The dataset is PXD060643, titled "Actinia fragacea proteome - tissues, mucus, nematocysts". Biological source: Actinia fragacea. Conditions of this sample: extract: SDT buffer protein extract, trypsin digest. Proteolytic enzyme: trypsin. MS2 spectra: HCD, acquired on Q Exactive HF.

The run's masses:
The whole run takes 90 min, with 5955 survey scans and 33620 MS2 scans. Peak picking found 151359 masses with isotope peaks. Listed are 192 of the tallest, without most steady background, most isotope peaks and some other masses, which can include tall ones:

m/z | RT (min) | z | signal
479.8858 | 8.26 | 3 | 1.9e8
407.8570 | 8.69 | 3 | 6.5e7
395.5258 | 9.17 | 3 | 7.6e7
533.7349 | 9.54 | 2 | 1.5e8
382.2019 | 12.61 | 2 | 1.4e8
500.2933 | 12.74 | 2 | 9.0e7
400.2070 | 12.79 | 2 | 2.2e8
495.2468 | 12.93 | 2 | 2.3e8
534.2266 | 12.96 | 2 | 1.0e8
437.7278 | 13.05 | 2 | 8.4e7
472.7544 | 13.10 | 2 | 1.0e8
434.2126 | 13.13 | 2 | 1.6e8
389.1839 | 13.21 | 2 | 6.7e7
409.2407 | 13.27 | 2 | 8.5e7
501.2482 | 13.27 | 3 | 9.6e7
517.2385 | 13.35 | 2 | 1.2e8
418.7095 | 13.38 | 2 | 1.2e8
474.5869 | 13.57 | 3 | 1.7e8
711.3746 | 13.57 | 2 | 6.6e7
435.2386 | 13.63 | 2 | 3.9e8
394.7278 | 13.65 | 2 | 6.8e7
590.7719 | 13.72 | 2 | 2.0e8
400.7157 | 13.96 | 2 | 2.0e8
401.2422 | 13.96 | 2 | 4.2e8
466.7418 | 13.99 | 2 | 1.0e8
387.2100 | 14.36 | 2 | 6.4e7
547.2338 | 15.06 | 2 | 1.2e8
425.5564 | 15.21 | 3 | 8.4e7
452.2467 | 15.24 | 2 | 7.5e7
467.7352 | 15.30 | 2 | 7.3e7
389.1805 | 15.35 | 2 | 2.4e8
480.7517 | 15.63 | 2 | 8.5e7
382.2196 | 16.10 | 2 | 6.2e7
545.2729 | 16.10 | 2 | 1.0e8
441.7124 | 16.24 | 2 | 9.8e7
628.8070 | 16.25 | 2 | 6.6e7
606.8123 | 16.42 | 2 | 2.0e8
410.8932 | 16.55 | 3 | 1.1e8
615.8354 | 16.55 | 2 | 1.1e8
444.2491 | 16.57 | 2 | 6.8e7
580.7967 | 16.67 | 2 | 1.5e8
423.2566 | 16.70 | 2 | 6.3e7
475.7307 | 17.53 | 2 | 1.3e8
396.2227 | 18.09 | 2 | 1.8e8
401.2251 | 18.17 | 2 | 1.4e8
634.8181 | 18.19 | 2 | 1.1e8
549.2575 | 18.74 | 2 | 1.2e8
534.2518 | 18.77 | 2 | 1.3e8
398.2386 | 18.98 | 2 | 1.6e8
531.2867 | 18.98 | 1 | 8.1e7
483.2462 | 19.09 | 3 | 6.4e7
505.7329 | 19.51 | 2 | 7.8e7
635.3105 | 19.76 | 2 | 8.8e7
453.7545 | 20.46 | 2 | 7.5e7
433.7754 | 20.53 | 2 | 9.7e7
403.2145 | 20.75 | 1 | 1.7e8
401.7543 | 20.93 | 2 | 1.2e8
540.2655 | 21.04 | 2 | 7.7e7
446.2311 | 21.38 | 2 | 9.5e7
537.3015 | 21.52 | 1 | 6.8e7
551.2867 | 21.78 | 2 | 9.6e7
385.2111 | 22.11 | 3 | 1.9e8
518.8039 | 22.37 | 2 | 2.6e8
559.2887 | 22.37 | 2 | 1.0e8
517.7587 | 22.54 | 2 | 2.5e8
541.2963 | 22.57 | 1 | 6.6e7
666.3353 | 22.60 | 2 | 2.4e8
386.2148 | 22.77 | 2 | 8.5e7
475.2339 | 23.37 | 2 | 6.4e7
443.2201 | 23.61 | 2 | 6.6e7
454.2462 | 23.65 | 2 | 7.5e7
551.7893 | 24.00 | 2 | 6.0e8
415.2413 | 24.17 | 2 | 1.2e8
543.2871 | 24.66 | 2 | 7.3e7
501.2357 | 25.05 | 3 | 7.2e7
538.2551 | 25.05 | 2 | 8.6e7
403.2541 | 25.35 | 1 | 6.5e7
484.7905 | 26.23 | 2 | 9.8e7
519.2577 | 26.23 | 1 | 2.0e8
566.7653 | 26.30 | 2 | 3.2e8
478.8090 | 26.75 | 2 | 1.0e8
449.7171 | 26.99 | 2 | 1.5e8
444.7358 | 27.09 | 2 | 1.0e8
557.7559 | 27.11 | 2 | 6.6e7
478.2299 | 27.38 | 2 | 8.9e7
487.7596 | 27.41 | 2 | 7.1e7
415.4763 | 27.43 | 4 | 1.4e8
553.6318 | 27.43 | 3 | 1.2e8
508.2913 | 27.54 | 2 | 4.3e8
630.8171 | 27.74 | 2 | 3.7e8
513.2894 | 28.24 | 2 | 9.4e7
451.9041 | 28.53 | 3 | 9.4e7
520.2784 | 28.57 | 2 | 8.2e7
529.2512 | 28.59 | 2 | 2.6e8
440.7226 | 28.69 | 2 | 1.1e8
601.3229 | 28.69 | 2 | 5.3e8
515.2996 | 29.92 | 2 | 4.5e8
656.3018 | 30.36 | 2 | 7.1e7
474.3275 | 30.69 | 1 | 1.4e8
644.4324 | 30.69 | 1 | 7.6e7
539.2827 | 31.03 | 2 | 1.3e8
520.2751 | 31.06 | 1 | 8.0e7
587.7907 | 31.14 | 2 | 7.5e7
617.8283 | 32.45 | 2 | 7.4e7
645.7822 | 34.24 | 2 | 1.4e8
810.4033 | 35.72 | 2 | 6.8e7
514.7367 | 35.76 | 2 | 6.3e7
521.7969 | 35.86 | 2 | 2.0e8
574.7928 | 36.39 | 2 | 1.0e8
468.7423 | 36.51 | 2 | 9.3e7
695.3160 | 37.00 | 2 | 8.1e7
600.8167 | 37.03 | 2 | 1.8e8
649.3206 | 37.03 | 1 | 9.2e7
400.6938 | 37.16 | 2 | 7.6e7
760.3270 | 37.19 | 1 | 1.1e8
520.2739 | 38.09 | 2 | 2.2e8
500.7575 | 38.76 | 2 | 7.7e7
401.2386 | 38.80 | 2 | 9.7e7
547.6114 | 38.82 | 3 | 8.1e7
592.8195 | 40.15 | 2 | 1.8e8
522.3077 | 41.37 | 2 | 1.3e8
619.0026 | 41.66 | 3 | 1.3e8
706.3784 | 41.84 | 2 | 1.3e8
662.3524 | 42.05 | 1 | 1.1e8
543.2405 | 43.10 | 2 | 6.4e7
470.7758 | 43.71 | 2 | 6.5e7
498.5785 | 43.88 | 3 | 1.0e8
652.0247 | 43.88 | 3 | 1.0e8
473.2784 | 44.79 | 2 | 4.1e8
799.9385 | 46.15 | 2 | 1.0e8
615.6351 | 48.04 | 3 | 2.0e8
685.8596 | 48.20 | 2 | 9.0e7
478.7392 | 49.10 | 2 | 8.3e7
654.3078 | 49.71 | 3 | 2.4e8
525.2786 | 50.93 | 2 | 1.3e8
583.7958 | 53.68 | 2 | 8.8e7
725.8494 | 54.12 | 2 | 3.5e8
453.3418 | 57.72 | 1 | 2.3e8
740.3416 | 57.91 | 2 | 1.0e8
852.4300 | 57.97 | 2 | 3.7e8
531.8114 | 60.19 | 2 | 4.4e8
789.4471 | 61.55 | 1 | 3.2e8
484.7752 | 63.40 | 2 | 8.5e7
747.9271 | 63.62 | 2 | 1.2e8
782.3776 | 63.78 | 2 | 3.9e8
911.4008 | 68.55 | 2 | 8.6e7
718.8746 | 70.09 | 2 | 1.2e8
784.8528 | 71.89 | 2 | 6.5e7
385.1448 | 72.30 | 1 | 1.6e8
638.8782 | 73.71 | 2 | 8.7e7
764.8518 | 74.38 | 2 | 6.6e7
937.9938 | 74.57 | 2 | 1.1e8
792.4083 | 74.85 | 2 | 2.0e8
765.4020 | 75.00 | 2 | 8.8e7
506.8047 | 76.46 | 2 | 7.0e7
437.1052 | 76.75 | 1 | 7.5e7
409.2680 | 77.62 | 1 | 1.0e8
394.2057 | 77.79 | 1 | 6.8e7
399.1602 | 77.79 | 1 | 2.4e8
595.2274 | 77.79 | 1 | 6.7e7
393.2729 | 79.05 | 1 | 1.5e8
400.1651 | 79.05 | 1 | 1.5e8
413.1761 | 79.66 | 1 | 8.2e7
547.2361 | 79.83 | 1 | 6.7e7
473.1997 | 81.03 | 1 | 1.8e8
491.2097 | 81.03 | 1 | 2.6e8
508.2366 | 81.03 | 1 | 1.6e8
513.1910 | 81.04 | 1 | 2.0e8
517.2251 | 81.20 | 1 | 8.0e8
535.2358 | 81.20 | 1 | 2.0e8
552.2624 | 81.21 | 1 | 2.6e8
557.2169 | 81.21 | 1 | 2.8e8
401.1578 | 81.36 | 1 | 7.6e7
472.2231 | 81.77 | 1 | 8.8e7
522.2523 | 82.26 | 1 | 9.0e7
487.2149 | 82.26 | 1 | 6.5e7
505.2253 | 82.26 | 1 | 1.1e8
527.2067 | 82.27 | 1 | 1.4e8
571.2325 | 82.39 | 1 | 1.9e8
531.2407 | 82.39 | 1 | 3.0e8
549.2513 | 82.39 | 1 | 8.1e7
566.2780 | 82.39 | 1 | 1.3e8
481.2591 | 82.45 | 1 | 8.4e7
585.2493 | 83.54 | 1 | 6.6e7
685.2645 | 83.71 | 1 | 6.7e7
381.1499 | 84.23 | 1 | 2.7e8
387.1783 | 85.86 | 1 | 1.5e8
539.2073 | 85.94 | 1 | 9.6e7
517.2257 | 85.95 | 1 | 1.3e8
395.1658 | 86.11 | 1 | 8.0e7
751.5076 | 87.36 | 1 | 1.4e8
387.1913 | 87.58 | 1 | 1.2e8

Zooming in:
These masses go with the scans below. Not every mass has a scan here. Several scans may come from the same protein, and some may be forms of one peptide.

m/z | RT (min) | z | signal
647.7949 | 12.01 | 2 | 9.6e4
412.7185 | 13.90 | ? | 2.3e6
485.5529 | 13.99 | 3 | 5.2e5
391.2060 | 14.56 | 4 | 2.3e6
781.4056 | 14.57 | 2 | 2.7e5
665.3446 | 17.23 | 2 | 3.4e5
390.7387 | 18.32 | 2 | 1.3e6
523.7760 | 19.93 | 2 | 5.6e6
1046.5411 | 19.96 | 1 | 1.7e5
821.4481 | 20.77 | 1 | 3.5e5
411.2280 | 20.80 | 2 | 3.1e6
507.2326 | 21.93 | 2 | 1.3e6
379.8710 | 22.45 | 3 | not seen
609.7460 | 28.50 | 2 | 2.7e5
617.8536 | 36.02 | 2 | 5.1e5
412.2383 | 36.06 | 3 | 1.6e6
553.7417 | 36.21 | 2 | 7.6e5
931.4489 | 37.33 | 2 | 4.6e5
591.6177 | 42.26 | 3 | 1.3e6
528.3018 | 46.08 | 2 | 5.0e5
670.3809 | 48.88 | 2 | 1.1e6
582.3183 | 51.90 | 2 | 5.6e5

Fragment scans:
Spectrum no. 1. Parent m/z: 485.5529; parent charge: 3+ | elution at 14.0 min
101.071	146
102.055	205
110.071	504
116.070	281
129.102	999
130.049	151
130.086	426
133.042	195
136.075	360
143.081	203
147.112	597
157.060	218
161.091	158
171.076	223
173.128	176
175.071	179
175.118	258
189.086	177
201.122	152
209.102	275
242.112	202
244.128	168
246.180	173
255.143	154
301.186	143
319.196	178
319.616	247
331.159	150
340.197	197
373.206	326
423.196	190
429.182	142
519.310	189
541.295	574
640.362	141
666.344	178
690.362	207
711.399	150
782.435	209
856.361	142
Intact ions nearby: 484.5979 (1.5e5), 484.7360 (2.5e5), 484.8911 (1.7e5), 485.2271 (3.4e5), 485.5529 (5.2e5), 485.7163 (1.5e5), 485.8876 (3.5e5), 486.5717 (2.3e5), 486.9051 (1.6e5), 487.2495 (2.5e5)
Matched peaks:
| m/z | ion |
|---|---|
| 147.112 | y1+ +K |
| 246.180 | y2+ +V |
| 690.362 | y6+ |
| 209.102 | b2+ +AH |
| 129.102 | y1-H2O+ |
| 130.086 | y1-NH3+ |
| 102.055 | imm(E) |
| 110.071 | imm(H) |
| 133.042 | imm(C(cam)) |
Candidates, best first:
#1 AHC(cam)C(cam)HVSLDEVK (0.75)
#2 something else (0.25)

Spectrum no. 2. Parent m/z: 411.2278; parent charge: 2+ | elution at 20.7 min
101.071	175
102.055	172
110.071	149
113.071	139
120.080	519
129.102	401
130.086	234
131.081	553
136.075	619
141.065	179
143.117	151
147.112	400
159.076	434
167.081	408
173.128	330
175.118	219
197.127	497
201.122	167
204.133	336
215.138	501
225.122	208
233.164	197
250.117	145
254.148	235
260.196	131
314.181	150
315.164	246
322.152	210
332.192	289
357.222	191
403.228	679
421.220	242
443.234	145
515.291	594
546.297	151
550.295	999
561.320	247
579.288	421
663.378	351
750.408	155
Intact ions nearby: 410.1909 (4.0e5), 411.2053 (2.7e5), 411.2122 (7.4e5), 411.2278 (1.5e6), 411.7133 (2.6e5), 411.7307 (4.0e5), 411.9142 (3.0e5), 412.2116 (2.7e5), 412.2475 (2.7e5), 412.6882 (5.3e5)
Matched peaks:
| m/z | ion |
|---|---|
| 147.112 | y1+ +K |
| 204.133 | y2+ +G |
| 332.192 | y3+ +Q |
| 403.228 | y4+ +A |
| 550.295 | y5+ +F |
| 663.378 | y6+ +L |
| 750.408 | y7+ +S |
| 159.076 | b2+ +AS |
| 129.102 | y1-H2O+ |
| 130.086 | y1-NH3+ |
| 314.181 | y3-H2O+ |
| 315.164 | y3-NH3+ |
| 141.065 | b2-H2O+ |
| 254.148 | b3-H2O+ |
| 131.081 | a2+ |
| 173.128 | internal SL-CO |
| 201.122 | internal SL |
| 101.071 | imm(Q) |
| 120.080 | imm(F) |
Candidates, best first:
#1 ASLFAQGK (0.99)

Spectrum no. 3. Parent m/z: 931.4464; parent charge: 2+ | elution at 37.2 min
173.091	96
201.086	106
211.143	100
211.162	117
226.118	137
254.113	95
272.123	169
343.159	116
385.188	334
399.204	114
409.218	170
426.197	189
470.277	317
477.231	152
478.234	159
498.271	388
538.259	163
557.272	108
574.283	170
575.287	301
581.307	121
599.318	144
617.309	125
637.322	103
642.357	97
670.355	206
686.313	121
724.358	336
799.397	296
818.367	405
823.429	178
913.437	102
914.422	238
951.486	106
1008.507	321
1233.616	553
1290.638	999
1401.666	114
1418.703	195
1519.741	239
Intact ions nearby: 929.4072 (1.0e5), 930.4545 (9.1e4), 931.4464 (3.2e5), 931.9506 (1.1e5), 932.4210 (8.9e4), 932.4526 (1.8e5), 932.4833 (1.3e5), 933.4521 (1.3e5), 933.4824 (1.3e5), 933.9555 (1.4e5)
Matched peaks:
| m/z | ion |
|---|---|
| 409.218 | y3+ +SFR |
| 538.259 | y4+ +E |
| 637.322 | y5+ +V |
| 724.358 | y6+ +S |
| 823.429 | y7+ +V |
| 951.486 | y8+ +Q |
| 1008.507 | y9+ +G |
| 1233.616 | y11+ +PQ |
| 617.309 | y11++ |
| 1290.638 | y12+ +G |
| 1418.703 | y13+ +Q |
| 1519.741 | y14+ +T |
| 201.086 | b2+ +EA |
| 272.123 | b3+ +A |
| 343.159 | b4+ +A |
| 1401.666 | y13-NH3+ |
| 254.113 | b3-H2O+ |
| 426.197 | b5-H2O+ |
| 173.091 | a2+ |
| 226.118 | internal PQ |
Candidates, best first:
#1 EAAATQGPQGQVSVESFR (0.90)

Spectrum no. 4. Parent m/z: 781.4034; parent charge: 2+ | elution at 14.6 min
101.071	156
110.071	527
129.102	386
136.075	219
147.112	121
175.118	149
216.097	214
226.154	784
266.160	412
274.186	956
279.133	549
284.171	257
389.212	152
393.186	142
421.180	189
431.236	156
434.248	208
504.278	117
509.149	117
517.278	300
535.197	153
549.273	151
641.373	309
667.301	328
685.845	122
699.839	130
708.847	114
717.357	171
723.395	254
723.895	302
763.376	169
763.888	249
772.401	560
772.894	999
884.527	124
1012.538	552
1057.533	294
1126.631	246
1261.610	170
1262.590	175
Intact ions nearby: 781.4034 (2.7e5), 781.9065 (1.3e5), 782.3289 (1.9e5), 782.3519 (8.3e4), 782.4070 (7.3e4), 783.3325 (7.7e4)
Matched peaks:
| m/z | ion |
|---|---|
| 147.112 | y1+ +K |
| 284.171 | y2+ +H |
| 431.236 | y3+ +F |
| 641.373 | y5+ +PI |
| 884.527 | y7+ +TK(me) |
| 1126.631 | y10+ +GGQ |
| 216.097 | b2+ +QS |
| 129.102 | y1-H2O+ |
| 266.160 | y2-H2O+ |
| 1261.610 | b12-NH3+ |
| 699.839 | b13-NH3++ |
| 101.071 | a1+ |
| 772.401 | precursor-H2O++ |
| 772.894 | precursor-NH3++ |
| 110.071 | imm(H) |
| 136.075 | imm(Y) |
Candidates, best first:
#1 QSGYGGQTK(me)PIFHK (0.85)
#2 something else (0.15)

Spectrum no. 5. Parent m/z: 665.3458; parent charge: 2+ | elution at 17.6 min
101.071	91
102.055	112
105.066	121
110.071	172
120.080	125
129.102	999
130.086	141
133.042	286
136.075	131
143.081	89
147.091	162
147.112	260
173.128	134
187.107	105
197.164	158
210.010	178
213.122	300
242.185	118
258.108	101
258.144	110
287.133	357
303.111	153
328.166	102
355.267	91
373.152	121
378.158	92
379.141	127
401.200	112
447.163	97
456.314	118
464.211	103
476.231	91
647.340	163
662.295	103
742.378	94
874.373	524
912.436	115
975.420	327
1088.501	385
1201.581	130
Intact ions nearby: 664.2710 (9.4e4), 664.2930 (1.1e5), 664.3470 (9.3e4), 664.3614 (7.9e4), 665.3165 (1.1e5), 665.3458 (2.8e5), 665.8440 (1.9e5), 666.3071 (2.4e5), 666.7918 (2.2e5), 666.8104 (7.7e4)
Matched peaks:
| m/z | ion |
|---|---|
| 147.112 | y1+ +K |
| 476.231 | y4+ +AEE |
| 662.295 | y6+ +AD |
| 874.373 | y8+ +PD |
| 975.420 | y9+ +T |
| 1088.501 | y10+ +I |
| 1201.581 | y11+ +L |
| 242.185 | b2+ +KL |
| 355.267 | b3+ +I |
| 456.314 | b4+ +T |
| 129.102 | y1-H2O+ |
| 130.086 | y1-NH3+ |
| 258.144 | y2-H2O+ |
| 258.108 | internal ADA |
| 102.055 | imm(E) |
Candidates, best first:
#1 KLITPDADAEEK (0.99)

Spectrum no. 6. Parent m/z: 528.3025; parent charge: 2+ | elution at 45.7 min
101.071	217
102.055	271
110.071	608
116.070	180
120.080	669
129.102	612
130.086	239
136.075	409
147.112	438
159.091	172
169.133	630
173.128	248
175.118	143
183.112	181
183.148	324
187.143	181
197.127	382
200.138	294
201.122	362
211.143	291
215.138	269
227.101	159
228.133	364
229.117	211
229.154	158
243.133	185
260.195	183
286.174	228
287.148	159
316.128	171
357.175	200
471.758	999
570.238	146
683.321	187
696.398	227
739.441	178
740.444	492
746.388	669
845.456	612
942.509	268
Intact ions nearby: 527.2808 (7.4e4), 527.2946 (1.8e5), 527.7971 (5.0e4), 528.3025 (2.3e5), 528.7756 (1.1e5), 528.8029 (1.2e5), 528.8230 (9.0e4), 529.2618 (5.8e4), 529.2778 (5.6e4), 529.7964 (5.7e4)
Matched peaks:
| m/z | ion |
|---|---|
| 147.112 | y1+ +K |
| 260.195 | y2+ +L |
| 746.388 | y6+ |
| 845.456 | y7+ +V |
| 942.509 | y8+ +P |
| 471.758 | y8++ |
| 211.143 | b2+ +LP |
| 683.321 | b6+ |
| 129.102 | y1-H2O+ |
| 130.086 | y1-NH3+ |
| 183.148 | a2+ |
| 570.238 | internal PVEDE |
| 102.055 | imm(E) |
Candidates, best first:
#1 LPVEDELLK (0.99)

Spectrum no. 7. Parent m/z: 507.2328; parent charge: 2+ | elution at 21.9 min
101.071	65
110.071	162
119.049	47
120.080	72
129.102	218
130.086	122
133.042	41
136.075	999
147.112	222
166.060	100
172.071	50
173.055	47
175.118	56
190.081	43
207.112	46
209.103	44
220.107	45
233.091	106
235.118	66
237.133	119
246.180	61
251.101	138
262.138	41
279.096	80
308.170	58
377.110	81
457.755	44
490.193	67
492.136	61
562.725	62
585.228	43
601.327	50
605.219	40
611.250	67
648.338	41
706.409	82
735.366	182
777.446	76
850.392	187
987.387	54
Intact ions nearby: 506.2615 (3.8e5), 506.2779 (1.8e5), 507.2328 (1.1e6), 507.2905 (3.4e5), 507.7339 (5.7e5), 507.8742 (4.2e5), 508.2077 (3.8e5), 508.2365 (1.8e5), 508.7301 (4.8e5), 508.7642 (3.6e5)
Matched peaks:
| m/z | ion |
|---|---|
| 147.112 | y1+ +K |
| 246.180 | y2+ +V |
| 648.338 | y5+ +C(cam)EL |
| 735.366 | y6+ +S |
| 850.392 | y7+ +D |
| 279.096 | b2+ +YD |
| 129.102 | y1-H2O+ |
| 130.086 | y1-NH3+ |
| 251.101 | a2+ |
| 377.110 | internal SC(cam)E |
| 490.193 | internal SC(cam)EL |
| 492.136 | internal DSC(cam)E |
| 133.042 | imm(C(cam)) |
| 136.075 | imm(Y) |
Candidates, best first:
#1 YDSC(cam)ELVK (0.99)

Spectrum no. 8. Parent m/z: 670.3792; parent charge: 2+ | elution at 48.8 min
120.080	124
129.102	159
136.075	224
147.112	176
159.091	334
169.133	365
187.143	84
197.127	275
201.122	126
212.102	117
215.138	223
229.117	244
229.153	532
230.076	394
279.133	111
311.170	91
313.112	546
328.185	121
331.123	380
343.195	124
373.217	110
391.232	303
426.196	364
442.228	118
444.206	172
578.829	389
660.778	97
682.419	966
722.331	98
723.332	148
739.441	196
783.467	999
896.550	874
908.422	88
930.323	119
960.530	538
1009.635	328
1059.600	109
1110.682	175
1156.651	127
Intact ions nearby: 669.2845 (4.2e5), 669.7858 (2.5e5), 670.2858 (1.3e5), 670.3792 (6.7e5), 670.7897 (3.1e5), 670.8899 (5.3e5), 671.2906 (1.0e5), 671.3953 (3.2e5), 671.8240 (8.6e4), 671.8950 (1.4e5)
Matched peaks: -
Candidates, best first: unknown

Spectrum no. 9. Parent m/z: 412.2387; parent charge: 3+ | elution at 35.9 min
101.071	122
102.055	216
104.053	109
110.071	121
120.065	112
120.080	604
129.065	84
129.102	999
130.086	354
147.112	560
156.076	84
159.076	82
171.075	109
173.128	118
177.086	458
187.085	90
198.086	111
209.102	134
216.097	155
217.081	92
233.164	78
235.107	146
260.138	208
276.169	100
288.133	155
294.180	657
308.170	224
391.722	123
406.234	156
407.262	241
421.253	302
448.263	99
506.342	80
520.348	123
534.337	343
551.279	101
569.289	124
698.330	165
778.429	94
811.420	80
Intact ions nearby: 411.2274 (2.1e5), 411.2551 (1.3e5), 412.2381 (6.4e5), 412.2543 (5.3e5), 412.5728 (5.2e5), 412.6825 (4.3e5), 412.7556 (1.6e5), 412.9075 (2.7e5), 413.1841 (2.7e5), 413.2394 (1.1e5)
Matched peaks:
| m/z | ion |
|---|---|
| 147.112 | y1+ +K |
| 294.180 | y2+ +F |
| 407.262 | y3+ +I |
| 520.348 | y4+ +L |
| 778.429 | y6+ +EE |
| 216.097 | b2+ +QS |
| 129.102 | y1-H2O+ |
| 130.086 | y1-NH3+ |
| 276.169 | y2-H2O+ |
| 198.086 | b2-H2O+ |
| 569.289 | b5-NH3+ |
| 698.330 | b6-NH3+ |
| 811.420 | b7-NH3+ |
| 101.071 | a1+ |
| 406.234 | precursor-H2O+++ |
| 102.055 | imm(E) |
| 120.080 | imm(F) |
Candidates, best first:
#1 QSLKEELIFK (0.99)

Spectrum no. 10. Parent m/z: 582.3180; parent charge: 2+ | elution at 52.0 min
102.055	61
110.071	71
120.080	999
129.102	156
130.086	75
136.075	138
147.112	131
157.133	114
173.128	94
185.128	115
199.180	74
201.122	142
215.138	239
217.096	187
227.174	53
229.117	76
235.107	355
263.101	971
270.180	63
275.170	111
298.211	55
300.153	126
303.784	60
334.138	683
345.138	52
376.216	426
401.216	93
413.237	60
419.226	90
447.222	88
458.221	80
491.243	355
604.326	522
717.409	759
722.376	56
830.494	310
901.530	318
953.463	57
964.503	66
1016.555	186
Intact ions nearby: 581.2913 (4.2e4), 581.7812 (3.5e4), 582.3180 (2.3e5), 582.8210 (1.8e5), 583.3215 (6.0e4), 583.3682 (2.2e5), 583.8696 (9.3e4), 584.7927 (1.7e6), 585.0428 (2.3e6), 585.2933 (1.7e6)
Matched peaks:
| m/z | ion |
|---|---|
| 147.112 | y1+ +K |
| 275.170 | y3+ +GA |
| 376.216 | y4+ +T |
| 491.243 | y5+ +D |
| 604.326 | y6+ +I |
| 717.409 | y7+ +L |
| 830.494 | y8+ +L |
| 901.530 | y9+ +A |
| 1016.555 | y10+ +D |
| 263.101 | b2+ +FD |
| 334.138 | b3+ +A |
| 447.222 | b4+ +L |
| 129.102 | y1-H2O+ |
| 130.086 | y1-NH3+ |
| 201.122 | y2-NH3+ |
| 235.107 | a2+ |
| 419.226 | a4+ |
| 157.133 | internal AL-CO |
| 185.128 | internal AL |
| 199.180 | internal LL-CO |
| 227.174 | internal LL |
| 229.117 | internal ID |
| 298.211 | internal ALL |
| 300.153 | internal DAL |
| 345.138 | internal DTGA |
| 413.237 | internal DALL |
| 120.080 | imm(F) |
Candidates, best first:
#1 FDALLIDTGAK (0.99)

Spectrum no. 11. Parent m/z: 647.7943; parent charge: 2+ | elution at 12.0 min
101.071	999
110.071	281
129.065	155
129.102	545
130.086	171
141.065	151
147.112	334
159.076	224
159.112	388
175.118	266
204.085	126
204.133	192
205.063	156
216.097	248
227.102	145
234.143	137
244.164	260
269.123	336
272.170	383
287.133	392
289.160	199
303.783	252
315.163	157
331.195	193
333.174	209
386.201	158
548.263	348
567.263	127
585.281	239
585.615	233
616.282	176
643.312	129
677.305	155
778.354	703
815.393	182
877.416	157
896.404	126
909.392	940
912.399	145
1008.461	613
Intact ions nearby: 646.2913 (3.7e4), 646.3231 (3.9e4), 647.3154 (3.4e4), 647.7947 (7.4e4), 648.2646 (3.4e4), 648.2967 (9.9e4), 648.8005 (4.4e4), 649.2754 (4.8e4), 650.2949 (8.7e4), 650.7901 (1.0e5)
Matched peaks:
| m/z | ion |
|---|---|
| 147.112 | y1+ +K |
| 204.133 | y2+ +G |
| 333.174 | y3+ +E |
| 548.263 | y5+ +SQ |
| 677.305 | y6+ +E |
| 778.354 | y7+ +T |
| 909.392 | y8+ +M |
| 1008.461 | y9+ +V |
| 159.076 | b2+ +AS |
| 287.133 | b3+ +Q |
| 386.201 | b4+ +V |
| 129.102 | y1-H2O+ |
| 130.086 | y1-NH3+ |
| 315.163 | y3-H2O+ |
| 141.065 | b2-H2O+ |
| 269.123 | b3-H2O+ |
| 216.097 | internal SQ |
| 101.071 | imm(Q) |
Candidates, best first:
#1 ASQVMTESQEGK (0.90)

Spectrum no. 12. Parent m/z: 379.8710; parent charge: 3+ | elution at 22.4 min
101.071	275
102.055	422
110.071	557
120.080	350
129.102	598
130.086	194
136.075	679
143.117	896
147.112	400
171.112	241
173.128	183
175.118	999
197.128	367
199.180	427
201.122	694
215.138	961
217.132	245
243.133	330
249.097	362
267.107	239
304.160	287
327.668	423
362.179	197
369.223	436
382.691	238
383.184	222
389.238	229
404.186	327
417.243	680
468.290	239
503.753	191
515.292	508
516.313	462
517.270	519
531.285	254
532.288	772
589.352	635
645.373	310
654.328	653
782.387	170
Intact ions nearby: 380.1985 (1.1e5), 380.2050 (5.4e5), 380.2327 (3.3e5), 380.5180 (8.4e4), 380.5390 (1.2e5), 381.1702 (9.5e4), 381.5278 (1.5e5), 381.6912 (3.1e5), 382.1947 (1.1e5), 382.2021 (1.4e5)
Matched peaks:
| m/z | ion |
|---|---|
| 175.118 | y1+ +R |
| 404.186 | y3+ +ND |
| 517.270 | y4+ +L |
| 654.328 | y5+ +H |
| 327.668 | y5++ |
| 782.387 | y6+ +Q |
| 243.133 | b2+ +LE |
| 382.691 | y6-H2O++ |
| 383.184 | y6-NH3++ |
| 503.753 | y8-H2O++ |
| 215.138 | a2+ |
| 101.071 | imm(Q) |
| 102.055 | imm(E) |
| 110.071 | imm(H) |
Candidates, best first:
#1 LELQHLNDR (0.99)

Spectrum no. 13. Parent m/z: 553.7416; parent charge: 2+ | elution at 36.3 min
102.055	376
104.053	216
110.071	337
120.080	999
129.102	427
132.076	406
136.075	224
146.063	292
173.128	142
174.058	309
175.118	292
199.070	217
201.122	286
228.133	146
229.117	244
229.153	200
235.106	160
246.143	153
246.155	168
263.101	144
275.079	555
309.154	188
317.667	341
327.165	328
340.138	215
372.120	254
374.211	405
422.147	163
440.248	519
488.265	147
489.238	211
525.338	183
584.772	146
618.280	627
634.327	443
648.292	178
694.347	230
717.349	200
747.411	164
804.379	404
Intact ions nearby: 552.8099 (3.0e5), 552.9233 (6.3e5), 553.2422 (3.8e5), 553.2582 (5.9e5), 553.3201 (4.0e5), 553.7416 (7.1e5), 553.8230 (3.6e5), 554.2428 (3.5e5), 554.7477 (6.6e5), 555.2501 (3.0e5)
Matched peaks:
| m/z | ion |
|---|---|
| 175.118 | y1+ +R |
| 246.155 | y2+ +A |
| 374.211 | y3+ +Q |
| 489.238 | y4+ +D |
| 618.280 | y5+ +E |
| 717.349 | y6+ +V |
| 804.379 | y7+ +S |
| 174.058 | b1+ +(ac)-M |
| 372.120 | b3-H2O+ |
| 146.063 | a1+ |
| 102.055 | imm(E) |
| 104.053 | imm(M) |
Candidates, best first:
#1 (ac)-MESVEDQAR (0.99)

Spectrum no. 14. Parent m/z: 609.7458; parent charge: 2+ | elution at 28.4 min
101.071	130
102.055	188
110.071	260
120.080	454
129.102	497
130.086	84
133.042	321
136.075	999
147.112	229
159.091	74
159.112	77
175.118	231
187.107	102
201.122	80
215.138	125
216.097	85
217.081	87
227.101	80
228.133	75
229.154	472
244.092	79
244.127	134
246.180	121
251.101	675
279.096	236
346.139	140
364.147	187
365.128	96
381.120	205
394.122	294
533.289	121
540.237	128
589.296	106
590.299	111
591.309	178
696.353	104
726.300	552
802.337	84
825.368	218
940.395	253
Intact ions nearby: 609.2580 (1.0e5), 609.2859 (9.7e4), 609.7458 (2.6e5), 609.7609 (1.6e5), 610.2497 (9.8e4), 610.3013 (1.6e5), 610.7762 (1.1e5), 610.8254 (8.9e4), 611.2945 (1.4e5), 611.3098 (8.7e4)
Matched peaks:
| m/z | ion |
|---|---|
| 175.118 | y1+ +R |
| 540.237 | y4+ +SYD |
| 726.300 | y6+ +GE |
| 825.368 | y7+ +V |
| 940.395 | y8+ +D |
| 279.096 | b2+ +DY |
| 394.122 | b3+ +D |
| 251.101 | a2+ |
| 217.081 | internal ES |
| 102.055 | imm(E) |
| 136.075 | imm(Y) |
Candidates, best first:
#1 DYDVGESYDR (0.99)

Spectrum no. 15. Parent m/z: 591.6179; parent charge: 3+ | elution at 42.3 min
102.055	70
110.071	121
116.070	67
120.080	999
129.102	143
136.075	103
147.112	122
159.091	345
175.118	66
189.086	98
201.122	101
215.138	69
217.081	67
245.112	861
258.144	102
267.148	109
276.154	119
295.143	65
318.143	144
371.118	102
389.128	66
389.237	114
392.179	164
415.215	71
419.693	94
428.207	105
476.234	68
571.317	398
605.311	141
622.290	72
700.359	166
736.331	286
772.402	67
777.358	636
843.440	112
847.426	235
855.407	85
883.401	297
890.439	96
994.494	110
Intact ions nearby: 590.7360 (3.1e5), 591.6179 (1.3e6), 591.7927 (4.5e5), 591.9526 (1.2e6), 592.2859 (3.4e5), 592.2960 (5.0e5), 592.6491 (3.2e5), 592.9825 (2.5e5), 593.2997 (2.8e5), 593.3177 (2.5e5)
Matched peaks:
| m/z | ion |
|---|---|
| 147.112 | y1+ +K |
| 276.154 | y2+ +E |
| 389.237 | y3+ +I |
| 605.311 | y5+ +SE |
| 777.358 | y7+ +GD |
| 890.439 | y8+ +L |
| 622.290 | b6+ |
| 736.331 | b7+ +N |
| 883.401 | b8+ +F |
| 129.102 | y1-H2O+ |
| 258.144 | y2-H2O+ |
| 855.407 | a8+ |
| 189.086 | internal SE-CO |
| 217.081 | internal SE |
| 389.128 | internal GDSE |
| 102.055 | imm(E) |
| 110.071 | imm(H) |
| 120.080 | imm(F) |
Candidates, best first:
#1 ANEHGLNFLGDSEIEK (0.99)

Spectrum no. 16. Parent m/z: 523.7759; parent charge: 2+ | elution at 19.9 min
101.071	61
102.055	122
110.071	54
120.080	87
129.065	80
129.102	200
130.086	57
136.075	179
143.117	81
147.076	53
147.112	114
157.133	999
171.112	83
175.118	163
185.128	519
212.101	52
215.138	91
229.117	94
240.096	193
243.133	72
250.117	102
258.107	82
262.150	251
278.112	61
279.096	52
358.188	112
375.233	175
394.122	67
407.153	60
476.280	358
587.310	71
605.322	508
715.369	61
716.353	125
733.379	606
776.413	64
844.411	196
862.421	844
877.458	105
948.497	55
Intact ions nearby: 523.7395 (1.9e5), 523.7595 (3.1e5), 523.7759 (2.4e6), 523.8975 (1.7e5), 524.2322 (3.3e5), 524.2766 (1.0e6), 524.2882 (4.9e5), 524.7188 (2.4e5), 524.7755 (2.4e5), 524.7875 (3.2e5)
Matched peaks:
| m/z | ion |
|---|---|
| 175.118 | y1+ +R |
| 262.150 | y2+ +S |
| 375.233 | y3+ +L |
| 476.280 | y4+ +T |
| 605.322 | y5+ +E |
| 733.379 | y6+ +Q |
| 862.421 | y7+ +E |
| 185.128 | b2+ +AL |
| 587.310 | y5-H2O+ |
| 715.369 | y6-H2O+ |
| 716.353 | y6-NH3+ |
| 358.188 | y6-H2O++ |
| 844.411 | y7-H2O+ |
| 157.133 | a2+ |
| 215.138 | internal TL |
| 240.096 | internal EQ-H2O |
| 243.133 | internal LE |
| 258.107 | internal EQ |
| 101.071 | imm(Q) |
| 102.055 | imm(E) |
Candidates, best first:
#1 ALEQETLSR (0.99)

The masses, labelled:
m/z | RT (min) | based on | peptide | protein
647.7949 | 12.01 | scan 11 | ASQVMTESQEGK | EF-hand domain-containing family member B-like (A0A6P8HLR3)
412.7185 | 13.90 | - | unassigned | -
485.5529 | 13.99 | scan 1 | AHC(cam)C(cam)HVSLDEVK (uncertain) | Guanine deaminase (A0A6P8IKI4), if the peptide is right
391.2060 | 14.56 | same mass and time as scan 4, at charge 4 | QSGYGGQTK(me)PIFHK | 60S ribosomal protein L44 (A0A6P8IGP8)
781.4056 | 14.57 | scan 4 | QSGYGGQTK(me)PIFHK | 60S ribosomal protein L44 (A0A6P8IGP8)
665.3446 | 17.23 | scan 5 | KLITPDADAEEK | Caprin-1-like (A0A6P8IND7)
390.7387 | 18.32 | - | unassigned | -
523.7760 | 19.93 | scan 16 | ALEQETLSR | Lamin-A-like isoform X2 (A0A6P8IXY5)
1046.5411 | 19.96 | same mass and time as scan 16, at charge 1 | ALEQETLSR | Lamin-A-like isoform X2 (A0A6P8IXY5)
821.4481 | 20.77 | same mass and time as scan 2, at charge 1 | ASLFAQGK | 60S ribosomal protein L44 (A0A6P8IGP8)
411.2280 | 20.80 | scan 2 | ASLFAQGK | 60S ribosomal protein L44 (A0A6P8IGP8)
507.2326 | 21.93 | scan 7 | YDSC(cam)ELVK | S-formylglutathione hydrolase (A0A6P8IPS6)
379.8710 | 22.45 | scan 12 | LELQHLNDR | Lamin-A-like isoform X2 (A0A6P8IXY5)
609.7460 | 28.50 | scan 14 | DYDVGESYDR | EF-hand domain-containing family member B-like (A0A6P8HLR3)
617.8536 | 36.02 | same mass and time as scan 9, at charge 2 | QSLKEELIFK | Lamin-A-like isoform X2 (A0A6P8IXY5)
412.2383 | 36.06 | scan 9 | QSLKEELIFK | Lamin-A-like isoform X2 (A0A6P8IXY5)
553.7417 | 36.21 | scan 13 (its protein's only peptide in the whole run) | (ac)-MESVEDQAR | Nuclear transcription factor Y subunit beta (A0A6P8HZX6) (rests on one peptide)
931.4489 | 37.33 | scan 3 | EAAATQGPQGQVSVESFR | EF-hand domain-containing family member B-like (A0A6P8HLR3)
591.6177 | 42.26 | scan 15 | ANEHGLNFLGDSEIEK | Caprin-1-like (A0A6P8IND7)
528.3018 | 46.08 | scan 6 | LPVEDELLK | EF-hand domain-containing family member B-like (A0A6P8HLR3)
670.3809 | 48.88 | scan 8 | unassigned | -
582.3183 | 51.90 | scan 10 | FDALLIDTGAK | Guanine deaminase (A0A6P8IKI4)

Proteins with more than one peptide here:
- Scans 2 and 4: 2 peptides of 60S ribosomal protein L44 (LOC116301041, A0A6P8IGP8, Actinia tenebrosa). These scans cover residues 33-40 and 47-60 of its 106 residues.
- Scans 3, 6, 11 and 14: 4 peptides of EF-hand domain-containing family member B-like (LOC116293404, A0A6P8HLR3, Actinia tenebrosa). These scans cover residues 160-171, 180-189, 349-357 and 524-541 of its 558 residues.
- Scans 5 and 15: 2 peptides of Caprin-1-like (LOC116302796, A0A6P8IND7, Actinia tenebrosa). These scans cover residues 161-172 and 307-322 of its 453 residues.
- Scans 9, 12 and 16: 3 peptides of Lamin-A-like isoform X2 (LOC116306100, A0A6P8IXY5, Actinia tenebrosa). These scans cover residues 38-46, 187-195 and 203-212 of its 573 residues.